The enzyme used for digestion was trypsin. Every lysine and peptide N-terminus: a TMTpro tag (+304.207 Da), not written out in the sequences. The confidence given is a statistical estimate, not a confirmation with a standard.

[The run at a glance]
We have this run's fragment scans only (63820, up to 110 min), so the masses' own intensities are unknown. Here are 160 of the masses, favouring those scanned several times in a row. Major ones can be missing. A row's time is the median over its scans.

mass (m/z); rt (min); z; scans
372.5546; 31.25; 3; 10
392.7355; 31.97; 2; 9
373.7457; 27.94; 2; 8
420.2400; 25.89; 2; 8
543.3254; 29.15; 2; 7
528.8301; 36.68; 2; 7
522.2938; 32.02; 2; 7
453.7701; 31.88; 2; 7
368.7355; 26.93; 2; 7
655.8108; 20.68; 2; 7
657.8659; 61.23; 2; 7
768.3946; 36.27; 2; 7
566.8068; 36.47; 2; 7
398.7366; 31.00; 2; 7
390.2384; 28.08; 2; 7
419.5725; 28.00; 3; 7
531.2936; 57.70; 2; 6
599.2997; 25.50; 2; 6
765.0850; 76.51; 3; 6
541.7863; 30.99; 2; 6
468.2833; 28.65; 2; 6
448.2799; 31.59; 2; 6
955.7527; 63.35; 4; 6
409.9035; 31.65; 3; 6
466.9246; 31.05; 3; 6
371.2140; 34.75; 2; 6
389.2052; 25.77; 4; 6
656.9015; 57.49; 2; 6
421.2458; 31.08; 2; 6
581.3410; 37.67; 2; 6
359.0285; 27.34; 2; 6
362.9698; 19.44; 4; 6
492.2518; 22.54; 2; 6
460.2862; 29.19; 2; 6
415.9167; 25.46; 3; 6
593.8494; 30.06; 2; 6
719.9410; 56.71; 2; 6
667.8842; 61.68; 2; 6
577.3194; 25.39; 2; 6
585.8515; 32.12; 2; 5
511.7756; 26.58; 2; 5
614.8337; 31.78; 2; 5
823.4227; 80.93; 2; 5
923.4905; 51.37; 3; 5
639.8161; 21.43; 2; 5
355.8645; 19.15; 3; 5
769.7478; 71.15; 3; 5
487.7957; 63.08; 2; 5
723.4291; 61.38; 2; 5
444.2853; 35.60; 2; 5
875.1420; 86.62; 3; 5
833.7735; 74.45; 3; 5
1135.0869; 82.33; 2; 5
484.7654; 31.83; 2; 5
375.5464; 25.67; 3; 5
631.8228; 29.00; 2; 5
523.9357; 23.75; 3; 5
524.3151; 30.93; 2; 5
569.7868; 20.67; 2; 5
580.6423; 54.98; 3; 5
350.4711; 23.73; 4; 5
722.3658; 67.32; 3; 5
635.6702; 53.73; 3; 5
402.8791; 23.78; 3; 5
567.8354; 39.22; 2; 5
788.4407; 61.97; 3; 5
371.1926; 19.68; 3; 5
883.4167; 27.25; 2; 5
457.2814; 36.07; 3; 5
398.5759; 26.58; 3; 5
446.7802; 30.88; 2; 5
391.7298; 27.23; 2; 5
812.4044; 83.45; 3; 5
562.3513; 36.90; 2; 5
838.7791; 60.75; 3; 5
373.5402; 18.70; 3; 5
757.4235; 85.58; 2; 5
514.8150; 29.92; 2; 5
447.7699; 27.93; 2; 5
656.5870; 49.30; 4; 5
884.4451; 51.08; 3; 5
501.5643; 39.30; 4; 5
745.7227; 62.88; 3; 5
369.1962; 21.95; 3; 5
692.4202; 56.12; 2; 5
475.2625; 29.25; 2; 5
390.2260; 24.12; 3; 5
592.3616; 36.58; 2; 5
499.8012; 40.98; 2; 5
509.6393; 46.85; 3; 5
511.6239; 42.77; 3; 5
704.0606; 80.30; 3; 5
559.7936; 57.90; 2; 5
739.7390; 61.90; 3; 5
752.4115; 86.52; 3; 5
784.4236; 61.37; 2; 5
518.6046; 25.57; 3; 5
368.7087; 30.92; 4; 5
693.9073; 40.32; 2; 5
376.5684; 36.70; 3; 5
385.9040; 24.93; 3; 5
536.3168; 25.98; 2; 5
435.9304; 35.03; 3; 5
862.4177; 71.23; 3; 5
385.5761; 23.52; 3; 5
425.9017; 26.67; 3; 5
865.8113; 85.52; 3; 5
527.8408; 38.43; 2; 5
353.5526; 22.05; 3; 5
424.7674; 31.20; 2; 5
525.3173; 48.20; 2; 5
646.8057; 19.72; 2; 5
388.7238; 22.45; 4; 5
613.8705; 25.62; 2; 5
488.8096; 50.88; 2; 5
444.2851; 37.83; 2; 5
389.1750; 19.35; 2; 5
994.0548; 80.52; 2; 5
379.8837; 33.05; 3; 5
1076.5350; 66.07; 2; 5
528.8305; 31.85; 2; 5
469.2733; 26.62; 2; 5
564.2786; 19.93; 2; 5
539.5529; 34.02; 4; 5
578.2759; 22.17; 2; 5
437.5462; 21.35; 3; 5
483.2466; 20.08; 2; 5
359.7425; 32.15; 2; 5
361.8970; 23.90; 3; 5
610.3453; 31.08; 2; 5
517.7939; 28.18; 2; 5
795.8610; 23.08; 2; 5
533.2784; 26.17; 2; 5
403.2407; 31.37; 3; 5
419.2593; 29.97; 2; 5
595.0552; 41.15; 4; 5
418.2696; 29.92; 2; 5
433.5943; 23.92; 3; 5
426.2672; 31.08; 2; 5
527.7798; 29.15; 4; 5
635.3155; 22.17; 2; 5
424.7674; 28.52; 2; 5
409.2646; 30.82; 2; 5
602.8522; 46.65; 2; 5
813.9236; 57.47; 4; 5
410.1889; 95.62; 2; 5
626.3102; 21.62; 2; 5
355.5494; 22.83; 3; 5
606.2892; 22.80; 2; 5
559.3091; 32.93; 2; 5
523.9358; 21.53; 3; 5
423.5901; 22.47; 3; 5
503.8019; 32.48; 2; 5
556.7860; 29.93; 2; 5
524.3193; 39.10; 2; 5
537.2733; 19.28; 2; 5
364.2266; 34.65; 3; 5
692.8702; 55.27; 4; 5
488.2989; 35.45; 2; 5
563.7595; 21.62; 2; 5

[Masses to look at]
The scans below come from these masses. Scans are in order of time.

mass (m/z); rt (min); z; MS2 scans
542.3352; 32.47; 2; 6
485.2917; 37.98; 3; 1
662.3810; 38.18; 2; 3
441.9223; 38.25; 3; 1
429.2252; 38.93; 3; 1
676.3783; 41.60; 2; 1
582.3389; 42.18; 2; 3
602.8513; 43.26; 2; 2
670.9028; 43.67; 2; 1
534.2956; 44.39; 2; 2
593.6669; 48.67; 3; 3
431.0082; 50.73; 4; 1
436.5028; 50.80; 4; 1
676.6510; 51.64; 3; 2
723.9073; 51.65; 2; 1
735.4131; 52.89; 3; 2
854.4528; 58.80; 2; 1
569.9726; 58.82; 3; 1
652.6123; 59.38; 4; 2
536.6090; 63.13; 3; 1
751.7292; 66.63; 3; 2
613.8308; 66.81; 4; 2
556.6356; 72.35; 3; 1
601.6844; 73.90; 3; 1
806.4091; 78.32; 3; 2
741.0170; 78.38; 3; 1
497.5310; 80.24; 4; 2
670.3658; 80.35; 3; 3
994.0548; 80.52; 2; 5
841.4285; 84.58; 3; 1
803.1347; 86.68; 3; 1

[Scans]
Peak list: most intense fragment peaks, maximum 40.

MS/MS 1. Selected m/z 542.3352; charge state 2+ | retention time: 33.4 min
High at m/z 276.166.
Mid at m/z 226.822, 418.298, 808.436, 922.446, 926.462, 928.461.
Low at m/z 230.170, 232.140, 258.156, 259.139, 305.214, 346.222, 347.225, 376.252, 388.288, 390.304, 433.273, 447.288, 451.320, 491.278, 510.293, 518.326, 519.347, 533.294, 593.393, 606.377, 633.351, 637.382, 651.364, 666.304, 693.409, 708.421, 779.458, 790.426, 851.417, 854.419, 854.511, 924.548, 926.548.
Peak labels: no assignments
Rank 1: unidentified

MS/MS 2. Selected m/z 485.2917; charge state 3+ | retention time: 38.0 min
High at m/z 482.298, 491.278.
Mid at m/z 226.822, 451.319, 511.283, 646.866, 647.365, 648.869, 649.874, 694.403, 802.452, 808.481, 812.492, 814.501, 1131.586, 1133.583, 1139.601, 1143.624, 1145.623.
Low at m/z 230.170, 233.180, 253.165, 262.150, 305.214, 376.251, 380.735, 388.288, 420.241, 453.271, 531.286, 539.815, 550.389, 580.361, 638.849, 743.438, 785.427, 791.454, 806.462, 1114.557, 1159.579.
Peak labels: 305.214 is whole tag; 376.251 is b1; 380.735 is b4^2; 451.319 is y1; 482.298 is y5^2; 491.278 is b2; 539.815 is y6^2; 580.361 is y2; 694.403 is y3; 743.438 is b4-NH3
Rank 1: ADLRNEK
Conf.: 98%

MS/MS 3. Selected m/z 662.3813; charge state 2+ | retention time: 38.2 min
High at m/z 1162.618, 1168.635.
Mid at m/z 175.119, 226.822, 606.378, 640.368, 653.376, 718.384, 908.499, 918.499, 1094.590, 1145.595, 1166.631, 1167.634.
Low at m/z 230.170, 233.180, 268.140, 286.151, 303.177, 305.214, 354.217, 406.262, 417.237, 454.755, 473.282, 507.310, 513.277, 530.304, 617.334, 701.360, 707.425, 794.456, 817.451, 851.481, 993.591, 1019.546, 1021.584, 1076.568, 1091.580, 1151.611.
Peak labels: 175.119 is y1; 286.151 is y2-NH3; 303.177 is y2; 305.214 is whole tag; 406.262 is b1; 473.282 is y4; 507.310 is b2; 513.277 is y5-NH3; 530.304 is y5; 606.378 is b3; 617.334 is y6; 653.376 is precursor-H2O^2; 701.360 is y7-NH3; 707.425 is b4; 718.384 is y7; 794.456 is b5; 817.451 is y8; 851.481 is b6; 908.499 is b7; 918.499 is y9; 993.591 is a8; 1021.584 is b8
Rank 1: TTVTSGGLQR
Conf.: 99%

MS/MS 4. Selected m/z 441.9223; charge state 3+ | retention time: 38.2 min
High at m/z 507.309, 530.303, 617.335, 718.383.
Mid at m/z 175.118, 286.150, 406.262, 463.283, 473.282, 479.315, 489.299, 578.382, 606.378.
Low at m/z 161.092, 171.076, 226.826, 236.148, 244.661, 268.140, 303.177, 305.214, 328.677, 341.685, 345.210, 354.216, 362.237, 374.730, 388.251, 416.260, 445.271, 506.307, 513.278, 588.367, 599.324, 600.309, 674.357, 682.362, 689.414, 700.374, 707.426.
Same neutral mass as scan 3, at another charge and at about the same time. Recurring here: that scan's b3, b4, y1, y2, y4, y5, y6 and y7.
Peak labels: 175.118 is y1; 286.150 is y2-NH3; 303.177 is y2; 305.214 is whole tag; 406.262 is b1; 416.260 is y3; 473.282 is y4; 479.315 is a2; 489.299 is b2-H2O; 507.309 is b2; 513.278 is y5-NH3; 530.303 is y5; 578.382 is a3; 588.367 is b3-H2O; 599.324 is y6-H2O; 600.309 is y6-NH3; 606.378 is b3; 617.335 is y6; 689.414 is b4-H2O; 700.374 is y7-H2O; 707.426 is b4; 718.383 is y7
Rank 1: TTVTSGGLQR
Conf.: 99%

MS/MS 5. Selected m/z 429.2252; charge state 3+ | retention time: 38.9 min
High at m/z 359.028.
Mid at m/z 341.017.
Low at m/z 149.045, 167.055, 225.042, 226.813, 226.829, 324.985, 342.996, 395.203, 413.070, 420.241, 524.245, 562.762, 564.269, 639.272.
Peak labels: 395.203 is y3; 524.245 is y4; 639.272 is y5
Rank 1: WRDEGYR
Conf.: 90%

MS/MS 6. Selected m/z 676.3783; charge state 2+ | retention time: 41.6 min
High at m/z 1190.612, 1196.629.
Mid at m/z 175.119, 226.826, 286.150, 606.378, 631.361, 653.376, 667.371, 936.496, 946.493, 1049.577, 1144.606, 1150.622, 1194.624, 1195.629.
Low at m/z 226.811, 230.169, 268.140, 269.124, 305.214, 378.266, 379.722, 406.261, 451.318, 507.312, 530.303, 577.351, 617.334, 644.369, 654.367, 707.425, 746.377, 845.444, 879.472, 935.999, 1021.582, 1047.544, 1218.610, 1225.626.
Relative to scan 3, the neutral mass is about 27.99 Da heavier. Recurring here: scan 3's b1, b2, b3, b4, y1 and y5. Moved by the same mass: that scan's b6 to 879.472, b7 to 936.496, b8 to 1049.577, y7 to 746.377, y8 to 845.444.
Peak labels: 175.119 is y1; 286.150 is y2-NH3; 305.214 is whole tag; 378.266 is a1; 406.261 is b1; 507.312 is b2; 530.303 is y5; 606.378 is b3; 667.371 is precursor-H2O^2; 707.425 is b4; 746.377 is y7; 845.444 is y8; 879.472 is b6; 936.496 is b7; 946.493 is y9; 1021.582 is a8; 1049.577 is b8
Rank 1: TTVTS(fo)GGLQR
Conf.: 65%
Other candidates: TTVT(fo)SGGLQR (25%)

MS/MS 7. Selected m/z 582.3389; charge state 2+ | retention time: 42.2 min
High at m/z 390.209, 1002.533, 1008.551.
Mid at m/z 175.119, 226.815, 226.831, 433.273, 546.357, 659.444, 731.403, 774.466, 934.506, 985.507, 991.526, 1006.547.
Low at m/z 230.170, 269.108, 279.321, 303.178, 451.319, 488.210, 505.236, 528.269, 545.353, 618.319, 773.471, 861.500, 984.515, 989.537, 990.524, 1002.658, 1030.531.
Peak labels: 175.119 is y1; 303.178 is y2; 390.209 is y3; 433.273 is b1; 488.210 is y4-NH3; 505.236 is y4; 546.357 is b2; 618.319 is y5; 659.444 is b3; 731.403 is y6; 774.466 is b4; 861.500 is b5
Rank 1: QLIDSQR
Conf.: 99%

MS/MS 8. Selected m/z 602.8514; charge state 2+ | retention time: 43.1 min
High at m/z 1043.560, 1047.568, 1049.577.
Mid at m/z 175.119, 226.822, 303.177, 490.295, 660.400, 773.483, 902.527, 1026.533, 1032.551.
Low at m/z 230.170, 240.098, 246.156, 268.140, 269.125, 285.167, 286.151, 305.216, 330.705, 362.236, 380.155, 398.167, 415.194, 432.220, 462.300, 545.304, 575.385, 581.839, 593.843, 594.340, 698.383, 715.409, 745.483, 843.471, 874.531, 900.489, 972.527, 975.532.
Peak labels: 175.119 is y1; 285.167 is y2-H2O; 286.151 is y2-NH3; 303.177 is y2; 305.216 is whole tag; 362.236 is b1; 415.194 is y3-NH3; 432.220 is y3; 462.300 is a2; 490.295 is b2; 545.304 is y4; 575.385 is a3; 593.843 is precursor-H2O^2; 594.340 is precursor-NH3^2; 660.400 is b4; 698.383 is y6-NH3; 715.409 is y6; 773.483 is b5; 843.471 is y7; 874.531 is a6; 902.527 is b6
Rank 1: GQIGLEQR
Conf.: 99%

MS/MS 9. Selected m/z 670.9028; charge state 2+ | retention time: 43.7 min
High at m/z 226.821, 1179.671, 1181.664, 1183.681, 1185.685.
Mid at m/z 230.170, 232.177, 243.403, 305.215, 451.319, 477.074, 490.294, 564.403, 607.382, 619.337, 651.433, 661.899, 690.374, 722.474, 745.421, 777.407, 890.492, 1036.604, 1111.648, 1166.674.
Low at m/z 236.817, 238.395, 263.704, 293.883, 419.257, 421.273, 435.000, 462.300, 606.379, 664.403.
Peak labels: 305.215 is whole tag; 419.257 is b2; 451.319 is y1; 462.300 is a3; 490.294 is b3; 564.403 is y2; 619.337 is b4; 651.433 is y3; 661.899 is precursor-H2O^2; 690.374 is b5; 722.474 is y4; 777.407 is b6; 890.492 is b7
Rank 1: GGAEASIK
Conf.: 90%

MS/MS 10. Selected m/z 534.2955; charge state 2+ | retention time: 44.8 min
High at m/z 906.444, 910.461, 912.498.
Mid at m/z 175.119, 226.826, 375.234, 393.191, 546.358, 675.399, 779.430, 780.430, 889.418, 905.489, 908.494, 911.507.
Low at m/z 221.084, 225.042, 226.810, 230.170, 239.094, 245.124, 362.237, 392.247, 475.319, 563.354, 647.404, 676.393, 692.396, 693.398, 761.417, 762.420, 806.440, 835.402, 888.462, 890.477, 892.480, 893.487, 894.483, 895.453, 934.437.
Peak labels: 175.119 is y1; 245.124 is y2-NH3; 362.237 is b1; 393.191 is y3; 475.319 is b2; 546.358 is b3; 647.404 is a4; 675.399 is b4; 806.440 is b5
Rank 1: GLAEMSR
Conf.: 80%

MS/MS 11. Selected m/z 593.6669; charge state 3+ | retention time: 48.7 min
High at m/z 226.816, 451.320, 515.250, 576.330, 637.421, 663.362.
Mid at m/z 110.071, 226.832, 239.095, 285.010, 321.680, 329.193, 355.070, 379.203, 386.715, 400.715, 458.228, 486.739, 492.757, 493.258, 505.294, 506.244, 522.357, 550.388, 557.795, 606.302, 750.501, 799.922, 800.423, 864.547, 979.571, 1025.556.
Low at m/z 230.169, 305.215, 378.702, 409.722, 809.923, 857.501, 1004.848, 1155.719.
Peak labels: 110.071 is imm. H; 305.215 is whole tag; 400.715 is b5^2; 451.320 is y1; 458.228 is b6^2; 486.739 is b7^2; 506.244 is b8-H2O^2; 515.250 is b8^2; 550.388 is y2; 576.330 is b3; 606.302 is b10-H2O^2; 637.421 is y3; 663.362 is b4; 750.501 is y4; 800.423 is b5; 864.547 is y6; 979.571 is y7
Rank 1: VGDSHN(deam)GGISVK
Conf.: 99%

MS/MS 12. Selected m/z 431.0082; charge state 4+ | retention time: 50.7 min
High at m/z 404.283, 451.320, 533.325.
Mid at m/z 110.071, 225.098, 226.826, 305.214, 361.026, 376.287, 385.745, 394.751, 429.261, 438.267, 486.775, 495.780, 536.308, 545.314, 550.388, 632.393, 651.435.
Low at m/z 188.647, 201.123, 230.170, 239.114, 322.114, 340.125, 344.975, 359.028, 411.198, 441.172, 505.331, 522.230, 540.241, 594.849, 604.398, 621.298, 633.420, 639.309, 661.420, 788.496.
Peak labels: 110.071 is imm. H; 201.123 is TV internal; 225.098 is SH internal; 239.114 is HT internal; 305.214 is whole tag; 322.114 is DSH-H2O internal; 340.125 is DSH internal; 376.287 is a1; 385.745 is y4-H2O^2; 394.751 is y4^2; 404.283 is b1; 429.261 is y5-H2O^2; 438.267 is y5^2; 441.172 is DSHT internal; 451.320 is y1; 486.775 is y6-H2O^2; 495.780 is y6^2; 505.331 is a2; 533.325 is b2; 536.308 is y7-H2O^2; 545.314 is y7^2; 550.388 is y2; 594.849 is y8^2; 604.398 is a3; 632.393 is b3; 633.420 is y3-H2O; 651.435 is y3; 788.496 is y4
Rank 1: VEVVDSHTVK
Conf.: 99%

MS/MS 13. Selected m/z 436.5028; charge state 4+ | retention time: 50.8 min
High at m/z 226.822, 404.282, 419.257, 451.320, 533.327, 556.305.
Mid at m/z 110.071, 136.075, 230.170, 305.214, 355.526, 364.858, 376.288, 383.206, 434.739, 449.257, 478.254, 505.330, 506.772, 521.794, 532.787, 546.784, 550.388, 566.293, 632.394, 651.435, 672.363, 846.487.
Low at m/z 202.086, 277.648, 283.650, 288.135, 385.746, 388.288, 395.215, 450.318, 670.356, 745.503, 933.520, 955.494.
Peak labels: no assignments
Rank 1: unknown

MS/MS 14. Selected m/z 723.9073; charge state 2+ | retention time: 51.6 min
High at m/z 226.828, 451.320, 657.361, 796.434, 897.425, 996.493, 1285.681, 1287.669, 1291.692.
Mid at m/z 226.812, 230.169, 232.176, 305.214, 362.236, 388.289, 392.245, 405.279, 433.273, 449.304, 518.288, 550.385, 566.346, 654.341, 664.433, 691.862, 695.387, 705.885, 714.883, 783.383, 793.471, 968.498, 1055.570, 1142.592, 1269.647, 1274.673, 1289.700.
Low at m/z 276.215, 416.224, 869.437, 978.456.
Peak labels: 305.214 is whole tag; 392.245 is b1; 451.320 is y1; 550.385 is y2; 654.341 is b3; 664.433 is y3; 783.383 is b4; 793.471 is y4; 897.425 is b5; 968.498 is a6; 996.493 is b6; 1055.570 is y6
Rank 1: SFDENVK
Conf.: 99%

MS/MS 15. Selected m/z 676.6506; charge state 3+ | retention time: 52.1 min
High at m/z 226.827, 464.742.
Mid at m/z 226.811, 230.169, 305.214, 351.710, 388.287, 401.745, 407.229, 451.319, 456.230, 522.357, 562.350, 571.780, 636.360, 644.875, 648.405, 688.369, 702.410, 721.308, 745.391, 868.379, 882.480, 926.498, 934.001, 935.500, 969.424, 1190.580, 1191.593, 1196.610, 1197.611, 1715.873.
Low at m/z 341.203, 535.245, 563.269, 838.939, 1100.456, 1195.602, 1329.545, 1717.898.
Peak labels: no assignments
Rank 1: unidentified

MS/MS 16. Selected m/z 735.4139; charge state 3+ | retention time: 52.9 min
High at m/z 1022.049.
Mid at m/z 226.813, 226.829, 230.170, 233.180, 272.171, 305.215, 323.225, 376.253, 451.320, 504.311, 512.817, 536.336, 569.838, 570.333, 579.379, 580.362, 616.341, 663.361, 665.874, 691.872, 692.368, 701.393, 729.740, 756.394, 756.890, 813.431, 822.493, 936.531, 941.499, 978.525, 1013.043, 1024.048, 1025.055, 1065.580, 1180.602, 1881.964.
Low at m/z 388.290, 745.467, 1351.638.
Peak labels: no assignments
Rank 1: no confident match

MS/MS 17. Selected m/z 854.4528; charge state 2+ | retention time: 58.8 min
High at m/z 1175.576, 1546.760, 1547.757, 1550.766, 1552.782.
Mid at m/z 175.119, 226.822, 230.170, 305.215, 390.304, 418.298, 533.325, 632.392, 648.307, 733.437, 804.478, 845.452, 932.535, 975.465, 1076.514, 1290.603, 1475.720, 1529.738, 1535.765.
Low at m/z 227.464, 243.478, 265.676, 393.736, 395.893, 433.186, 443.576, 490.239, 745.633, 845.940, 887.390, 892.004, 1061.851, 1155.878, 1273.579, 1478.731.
Peak labels: 175.119 is y1; 305.215 is whole tag; 390.304 is a1; 418.298 is b1; 490.239 is y3; 533.325 is b2; 632.392 is b3; 648.307 is y5; 733.437 is b4; 804.478 is b5; 845.452 is precursor-H2O^2; 845.940 is precursor-NH3^2; 887.390 is y7-NH3; 932.535 is b6; 975.465 is y8; 1076.514 is y9; 1175.576 is y10; 1273.579 is y11-NH3; 1290.603 is y11
Rank 1: IDVTAQQGTWER
Conf.: 99%

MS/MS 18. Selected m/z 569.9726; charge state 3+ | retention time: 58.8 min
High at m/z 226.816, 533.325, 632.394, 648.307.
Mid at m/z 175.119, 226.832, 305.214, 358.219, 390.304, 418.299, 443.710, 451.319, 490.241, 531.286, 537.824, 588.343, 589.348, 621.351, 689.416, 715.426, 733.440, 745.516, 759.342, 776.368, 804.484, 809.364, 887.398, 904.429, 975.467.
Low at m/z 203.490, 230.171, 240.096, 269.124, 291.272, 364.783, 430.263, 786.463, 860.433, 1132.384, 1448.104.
Same neutral mass as scan 17, in a different charge state and at about the same time. Recurring here: that scan's b2, b3, b4, b5, y1, y3, y5 and y8.
Peak labels: 175.119 is y1; 305.214 is whole tag; 390.304 is a1; 418.299 is b1; 443.710 is y7-H2O^2; 490.241 is y3; 533.325 is b2; 632.394 is b3; 648.307 is y5; 715.426 is b4-H2O; 733.440 is b4; 759.342 is y6-NH3; 776.368 is y6; 786.463 is b5-H2O; 804.484 is b5; 887.398 is y7-NH3; 904.429 is y7; 975.467 is y8
Rank 1: IDVTAQQGTWER
Conf.: 99%

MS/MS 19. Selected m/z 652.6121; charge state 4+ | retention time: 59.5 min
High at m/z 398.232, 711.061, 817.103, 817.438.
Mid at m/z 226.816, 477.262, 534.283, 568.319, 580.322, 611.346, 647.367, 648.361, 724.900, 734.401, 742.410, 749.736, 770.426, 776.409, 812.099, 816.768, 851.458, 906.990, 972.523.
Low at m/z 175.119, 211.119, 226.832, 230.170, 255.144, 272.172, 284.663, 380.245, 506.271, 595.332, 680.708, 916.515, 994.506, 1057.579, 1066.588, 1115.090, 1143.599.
Peak labels: 175.119 is y1; 255.144 is y2-NH3; 272.172 is y2; 284.663 is y5^2; 398.232 is y7^2; 477.262 is b2; 506.271 is y9^2; 534.283 is b3; 568.319 is y5; 580.322 is b9^2; 611.346 is y17^3; 647.367 is b4; 648.361 is precursor-NH3^4; 680.708 is b17^3; 711.061 is y20^3; 724.900 is y13^2; 742.410 is b12^2; 776.409 is b5; 851.458 is y16-NH3^2; 906.990 is b15^2; 916.515 is y17^2; 972.523 is y18-NH3^2; 994.506 is y9-NH3; 1057.579 is y20-NH3^2; 1115.090 is y21-NH3^2
Rank 1: GN(deam)GIELGGRPINISEARPQAPR
Conf.: 98%

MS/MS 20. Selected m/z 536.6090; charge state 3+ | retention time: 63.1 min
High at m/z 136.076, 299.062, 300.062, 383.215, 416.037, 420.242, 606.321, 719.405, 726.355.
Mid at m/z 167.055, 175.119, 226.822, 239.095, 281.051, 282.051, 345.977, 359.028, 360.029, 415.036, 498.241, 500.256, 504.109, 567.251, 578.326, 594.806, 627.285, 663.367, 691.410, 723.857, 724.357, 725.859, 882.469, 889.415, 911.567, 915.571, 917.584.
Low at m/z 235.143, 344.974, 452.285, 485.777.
Peak labels: 136.076 is imm. Y; 175.119 is y1; 383.215 is y3; 420.242 is b1; 498.241 is y4; 578.326 is a2; 606.321 is b2; 627.285 is y5; 691.410 is a3; 719.405 is b3; 726.355 is y6; 882.469 is b4; 889.415 is y7
Rank 1: DWLYVEDHAR
Conf.: 99%

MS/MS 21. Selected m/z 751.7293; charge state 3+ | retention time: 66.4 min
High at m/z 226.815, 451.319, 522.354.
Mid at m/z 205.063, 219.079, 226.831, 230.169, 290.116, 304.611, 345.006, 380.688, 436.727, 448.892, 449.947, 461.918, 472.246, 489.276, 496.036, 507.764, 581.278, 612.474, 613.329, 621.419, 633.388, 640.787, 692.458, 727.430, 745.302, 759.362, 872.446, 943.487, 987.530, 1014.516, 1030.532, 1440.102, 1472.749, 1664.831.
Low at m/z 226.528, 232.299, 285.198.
Peak labels: 290.116 is AAM(ox) internal; 451.319 is y1; 522.354 is y2; 621.419 is y3; 692.458 is y4; 759.362 is b4; 872.446 is b5; 943.487 is b6; 1014.516 is b7
Rank 1: YGSM(ox)IAAM(ox)GVEDAVAK
Conf.: 60%
Other candidates: YGSM(ox)LAAM(ox)GVEDAVAK (35%)

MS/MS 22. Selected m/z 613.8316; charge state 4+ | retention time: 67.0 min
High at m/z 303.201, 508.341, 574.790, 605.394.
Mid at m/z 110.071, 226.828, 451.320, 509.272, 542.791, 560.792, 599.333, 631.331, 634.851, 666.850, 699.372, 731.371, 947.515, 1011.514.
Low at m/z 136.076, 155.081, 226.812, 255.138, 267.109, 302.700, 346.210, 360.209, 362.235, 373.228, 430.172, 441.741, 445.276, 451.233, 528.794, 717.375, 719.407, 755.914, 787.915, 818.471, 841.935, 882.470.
Peak labels: 110.071 is imm. H; 136.076 is imm. Y; 155.081 is PG internal; 267.109 is EH internal; 303.201 is y3^2; 362.235 is b1; 373.228 is y5-H2O^2; 430.172 is YEH internal; 445.276 is b2-CH4SO; 451.320 is y1; 508.341 is y2; 509.272 is b2; 574.790 is b7^2; 605.394 is y3; 631.331 is b8^2; 666.850 is b9^2; 719.407 is b4; 731.371 is b10^2; 787.915 is b11^2; 818.471 is b5-CH4SO; 882.470 is b5; 947.515 is b6-CH4SO; 1011.514 is b6
Rank 1: GM(ox)PLYEHIAELN(deam)GTPGK
Conf.: 95%

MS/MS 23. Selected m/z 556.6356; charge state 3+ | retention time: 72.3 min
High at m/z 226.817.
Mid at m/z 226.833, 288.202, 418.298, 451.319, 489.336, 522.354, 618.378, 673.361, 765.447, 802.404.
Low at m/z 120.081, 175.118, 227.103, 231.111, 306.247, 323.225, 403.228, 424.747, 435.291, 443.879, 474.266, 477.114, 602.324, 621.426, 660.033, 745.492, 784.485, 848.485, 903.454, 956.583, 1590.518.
Peak labels: 120.081 is imm. F; 175.118 is y1; 288.202 is y2; 403.228 is y3; 418.298 is b1; 474.266 is y4; 489.336 is b2; 602.324 is y5; 618.378 is b3; 673.361 is y6; 765.447 is b4; 802.404 is y7; 848.485 is b5-H2O; 903.454 is y8
Rank 1: LAEFTEAQADLR
Conf.: 99%

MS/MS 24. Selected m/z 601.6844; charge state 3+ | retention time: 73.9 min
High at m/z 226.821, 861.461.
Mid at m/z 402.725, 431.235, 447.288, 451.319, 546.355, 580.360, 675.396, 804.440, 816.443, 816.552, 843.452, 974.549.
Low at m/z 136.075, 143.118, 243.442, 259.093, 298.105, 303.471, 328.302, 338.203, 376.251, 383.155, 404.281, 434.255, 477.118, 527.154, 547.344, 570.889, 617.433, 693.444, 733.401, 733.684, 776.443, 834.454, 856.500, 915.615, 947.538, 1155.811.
Peak labels: 136.075 is imm. Y; 404.281 is b1; 451.319 is y1; 580.360 is y2; 693.444 is y3; 733.401 is b4; 816.443 is b5-H2O; 834.454 is b5; 856.500 is y4; 947.538 is b6
Rank 1: VEEATIYLEK
Conf.: 99%

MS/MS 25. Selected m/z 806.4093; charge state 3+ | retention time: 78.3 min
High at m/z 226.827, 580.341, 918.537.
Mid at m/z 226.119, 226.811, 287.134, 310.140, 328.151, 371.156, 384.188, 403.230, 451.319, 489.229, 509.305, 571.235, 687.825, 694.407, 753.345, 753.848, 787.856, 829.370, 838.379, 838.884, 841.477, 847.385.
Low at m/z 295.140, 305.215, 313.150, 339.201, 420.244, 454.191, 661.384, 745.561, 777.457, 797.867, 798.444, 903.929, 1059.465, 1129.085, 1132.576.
Peak labels: 287.134 is y3-H2O; 295.140 is PSQ-H2O internal; 305.215 is whole tag; 310.140 is PET-H2O internal; 313.150 is PSQ internal; 328.151 is PET internal; 339.201 is PQL internal; 371.156 is PGTD internal; 384.188 is APSQ internal; 489.229 is y5; 509.305 is b2; 571.235 is PGTDEA internal; 580.341 is b3; 918.537 is b6; 1059.465 is y11
Rank 1: GFAPQLPETLPGTDEAPSQAS
Conf.: 90%
Probably mixed in: DAGIHHM(ox)YEMSTLIDDTMFNEK/4 at m/z 806.39, with 451.319 is y1; 661.384 is b4; 694.407 is y3; 798.444 is b5; 841.477 is y4

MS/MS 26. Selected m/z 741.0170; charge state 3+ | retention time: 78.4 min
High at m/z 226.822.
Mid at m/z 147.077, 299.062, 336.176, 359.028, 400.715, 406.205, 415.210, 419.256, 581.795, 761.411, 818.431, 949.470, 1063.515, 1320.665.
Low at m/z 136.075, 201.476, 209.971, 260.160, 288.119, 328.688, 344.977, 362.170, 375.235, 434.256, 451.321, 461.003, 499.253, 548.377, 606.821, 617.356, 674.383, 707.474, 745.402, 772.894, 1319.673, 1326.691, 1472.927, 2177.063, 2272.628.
Peak labels: 136.075 is imm. Y; 147.077 is y1; 260.160 is y2; 288.119 is SEA internal; 362.170 is VFD internal; 419.256 is b1; 617.356 is b3; 674.383 is b4; 761.411 is b5; 818.431 is b6; 949.470 is b7; 1063.515 is b8
Rank 1: NPTGSGMNVFDYSSEAIQ
Conf.: 99%

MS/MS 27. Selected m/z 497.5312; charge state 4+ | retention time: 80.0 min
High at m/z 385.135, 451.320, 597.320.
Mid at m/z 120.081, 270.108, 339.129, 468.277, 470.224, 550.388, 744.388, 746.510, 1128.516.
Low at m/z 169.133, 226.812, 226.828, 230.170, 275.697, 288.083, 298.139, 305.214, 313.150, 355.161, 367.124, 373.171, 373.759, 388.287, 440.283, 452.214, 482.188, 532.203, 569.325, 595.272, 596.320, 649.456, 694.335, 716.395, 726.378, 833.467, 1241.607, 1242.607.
Peak labels: 120.081 is imm. F; 270.108 is PGD internal; 275.697 is y2^2; 288.083 is GDD internal; 305.214 is whole tag; 373.759 is y4^2; 385.135 is PGDD internal; 440.283 is a1; 451.320 is y1; 468.277 is b1; 550.388 is y2; 569.325 is a2; 595.272 is PGDDIP internal; 597.320 is b2; 649.456 is y3; 716.395 is a3; 726.378 is b3-H2O; 744.388 is b3; 746.510 is y4; 1128.516 is b7; 1241.607 is b8; 1242.607 is b8 iso1
Rank 1: YEFPGDDIPVVK
Conf.: 99%

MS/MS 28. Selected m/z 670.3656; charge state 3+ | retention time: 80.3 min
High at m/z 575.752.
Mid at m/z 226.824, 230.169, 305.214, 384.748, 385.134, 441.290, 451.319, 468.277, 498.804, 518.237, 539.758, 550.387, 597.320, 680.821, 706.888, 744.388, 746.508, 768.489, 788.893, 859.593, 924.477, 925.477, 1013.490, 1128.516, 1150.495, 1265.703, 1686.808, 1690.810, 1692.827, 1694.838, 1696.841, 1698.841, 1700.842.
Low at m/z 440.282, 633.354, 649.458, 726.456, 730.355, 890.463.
Compared with scan 27, this peptide measures about 21.98 Da heavier. Shared peaks include that scan's b1, b2, b3, y1, y2, y3 and y4. Shifted by that mass: scan 27's b7 to 1150.495.
Peak labels: 305.214 is whole tag; 440.282 is a1; 451.319 is y1; 468.277 is b1; 498.804 is y6^2; 550.387 is y2; 597.320 is b2; 633.354 is y9^2; 649.458 is y3; 706.888 is y10^2; 744.388 is b3; 746.508 is y4; 859.593 is y5; 1013.490 is b6; 1150.495 is b7; 1265.703 is y9
Rank 1: YEFPGDDIPVVK + a sodium ion in place of a proton (+21.982 Da) (site open)
Conf.: 90%

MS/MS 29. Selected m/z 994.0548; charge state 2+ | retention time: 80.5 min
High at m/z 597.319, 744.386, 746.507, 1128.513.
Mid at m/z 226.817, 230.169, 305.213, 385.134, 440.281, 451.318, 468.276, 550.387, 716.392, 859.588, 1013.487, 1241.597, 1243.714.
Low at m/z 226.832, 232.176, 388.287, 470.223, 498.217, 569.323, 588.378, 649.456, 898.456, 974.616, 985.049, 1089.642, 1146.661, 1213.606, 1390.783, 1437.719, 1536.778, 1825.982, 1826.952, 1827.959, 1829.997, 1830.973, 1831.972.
The same neutral mass as scan 27, at another charge. Shared peaks include scan 27's b2, b3, b7, b8, y1, y2, y3 and y4.
Peak labels: 305.213 is whole tag; 385.134 is PGDD internal; 440.281 is a1; 451.318 is y1; 468.276 is b1; 498.217 is PGDDI internal; 550.387 is y2; 569.323 is a2; 597.319 is b2; 649.456 is y3; 716.392 is a3; 744.386 is b3; 746.507 is y4; 859.588 is y5; 898.456 is b5; 974.616 is y6; 985.049 is precursor-H2O^2; 1013.487 is b6; 1089.642 is y7; 1128.513 is b7; 1146.661 is y8; 1213.606 is a8; 1241.597 is b8; 1243.714 is y9; 1390.783 is y10; 1437.719 is b10; 1536.778 is b11
Rank 1: YEFPGDDIPVVK
Conf.: 99%

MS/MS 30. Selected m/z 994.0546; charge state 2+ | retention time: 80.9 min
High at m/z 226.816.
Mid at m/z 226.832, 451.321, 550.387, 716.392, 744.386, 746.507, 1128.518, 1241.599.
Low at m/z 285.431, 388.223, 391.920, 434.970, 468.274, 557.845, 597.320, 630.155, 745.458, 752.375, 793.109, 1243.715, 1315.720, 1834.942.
The same precursor as scan 29 and at about the same time. Recurring here: scan 29's b2, b3, b7, b8, y1, y2, y4 and y9.
Peak labels: 451.321 is y1; 468.274 is b1; 550.387 is y2; 597.320 is b2; 716.392 is a3; 744.386 is b3; 746.507 is y4; 1128.518 is b7; 1241.599 is b8; 1243.715 is y9
Rank 1: YEFPGDDIPVVK
Conf.: 99%

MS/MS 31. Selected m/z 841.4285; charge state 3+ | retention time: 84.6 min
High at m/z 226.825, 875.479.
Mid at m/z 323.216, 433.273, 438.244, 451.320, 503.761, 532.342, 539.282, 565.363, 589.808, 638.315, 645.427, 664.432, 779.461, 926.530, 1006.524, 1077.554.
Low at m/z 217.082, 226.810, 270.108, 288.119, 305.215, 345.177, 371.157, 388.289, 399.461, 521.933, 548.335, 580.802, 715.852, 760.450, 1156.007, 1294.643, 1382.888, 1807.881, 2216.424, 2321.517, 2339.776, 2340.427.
Peak labels: 217.082 is TD internal; 270.108 is ATD-H2O internal; 288.119 is ATD internal; 305.215 is whole tag; 433.273 is b1; 451.320 is y1; 532.342 is b2; 548.335 is y2-NH3; 565.363 is y2; 645.427 is b3; 664.432 is y3; 760.450 is b4; 779.461 is y4; 875.479 is b5; 926.530 is y5; 1006.524 is b6; 1077.554 is b7
Rank 1: QVIDDMATDATMFDVNK
Conf.: 99%

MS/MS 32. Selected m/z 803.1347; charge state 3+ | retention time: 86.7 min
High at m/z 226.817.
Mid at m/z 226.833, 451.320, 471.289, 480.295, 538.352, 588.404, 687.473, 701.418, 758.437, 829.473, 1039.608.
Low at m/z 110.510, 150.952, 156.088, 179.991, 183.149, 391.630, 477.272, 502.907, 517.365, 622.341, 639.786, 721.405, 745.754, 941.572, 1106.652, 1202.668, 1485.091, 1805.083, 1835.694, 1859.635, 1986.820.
Peak labels: 451.320 is y1; 517.365 is b2; 538.352 is y2; 588.404 is b3; 687.473 is b4; 701.418 is y3; 758.437 is y4; 829.473 is y5; 941.572 is b7-H2O; 1039.608 is y7; 1106.652 is b8; 1202.668 is y8
Rank 1: LVAVGNTFVYPIAGYSK
Conf.: 99%

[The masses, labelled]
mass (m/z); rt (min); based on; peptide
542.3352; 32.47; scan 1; no label
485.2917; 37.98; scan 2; ADLRNEK
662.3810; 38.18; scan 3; TTVTSGGLQR
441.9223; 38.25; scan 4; TTVTSGGLQR
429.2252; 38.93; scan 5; WRDEGYR
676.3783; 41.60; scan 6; TTVTS(fo)GGLQR (site uncertain)
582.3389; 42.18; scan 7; QLIDSQR
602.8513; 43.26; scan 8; GQIGLEQR
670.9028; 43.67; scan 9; GGAEASIK
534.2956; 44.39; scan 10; GLAEMSR (uncertain)
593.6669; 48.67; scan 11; VGDSHN(deam)GGISVK
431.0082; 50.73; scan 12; VEVVDSHTVK
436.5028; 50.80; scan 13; no label
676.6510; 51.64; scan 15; no label
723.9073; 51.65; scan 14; SFDENVK
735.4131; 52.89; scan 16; no label
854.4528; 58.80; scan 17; IDVTAQQGTWER
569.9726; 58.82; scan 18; IDVTAQQGTWER
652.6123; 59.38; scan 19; GN(deam)GIELGGRPINISEARPQAPR
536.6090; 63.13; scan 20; DWLYVEDHAR
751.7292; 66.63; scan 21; YGSM(ox)IAAM(ox)GVEDAVAK (I or L uncertain)
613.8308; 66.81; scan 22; GM(ox)PLYEHIAELN(deam)GTPGK
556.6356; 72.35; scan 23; LAEFTEAQADLR
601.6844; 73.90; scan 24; VEEATIYLEK
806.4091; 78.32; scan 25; GFAPQLPETLPGTDEAPSQAS
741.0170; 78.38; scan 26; NPTGSGMNVFDYSSEAIQ
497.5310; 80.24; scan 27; YEFPGDDIPVVK
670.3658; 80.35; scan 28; YEFPGDDIPVVK, carrying a sodium ion in place of a proton (+21.982 Da) at an undetermined site
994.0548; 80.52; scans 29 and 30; YEFPGDDIPVVK
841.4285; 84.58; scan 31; QVIDDMATDATMFDVNK
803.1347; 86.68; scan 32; LVAVGNTFVYPIAGYSK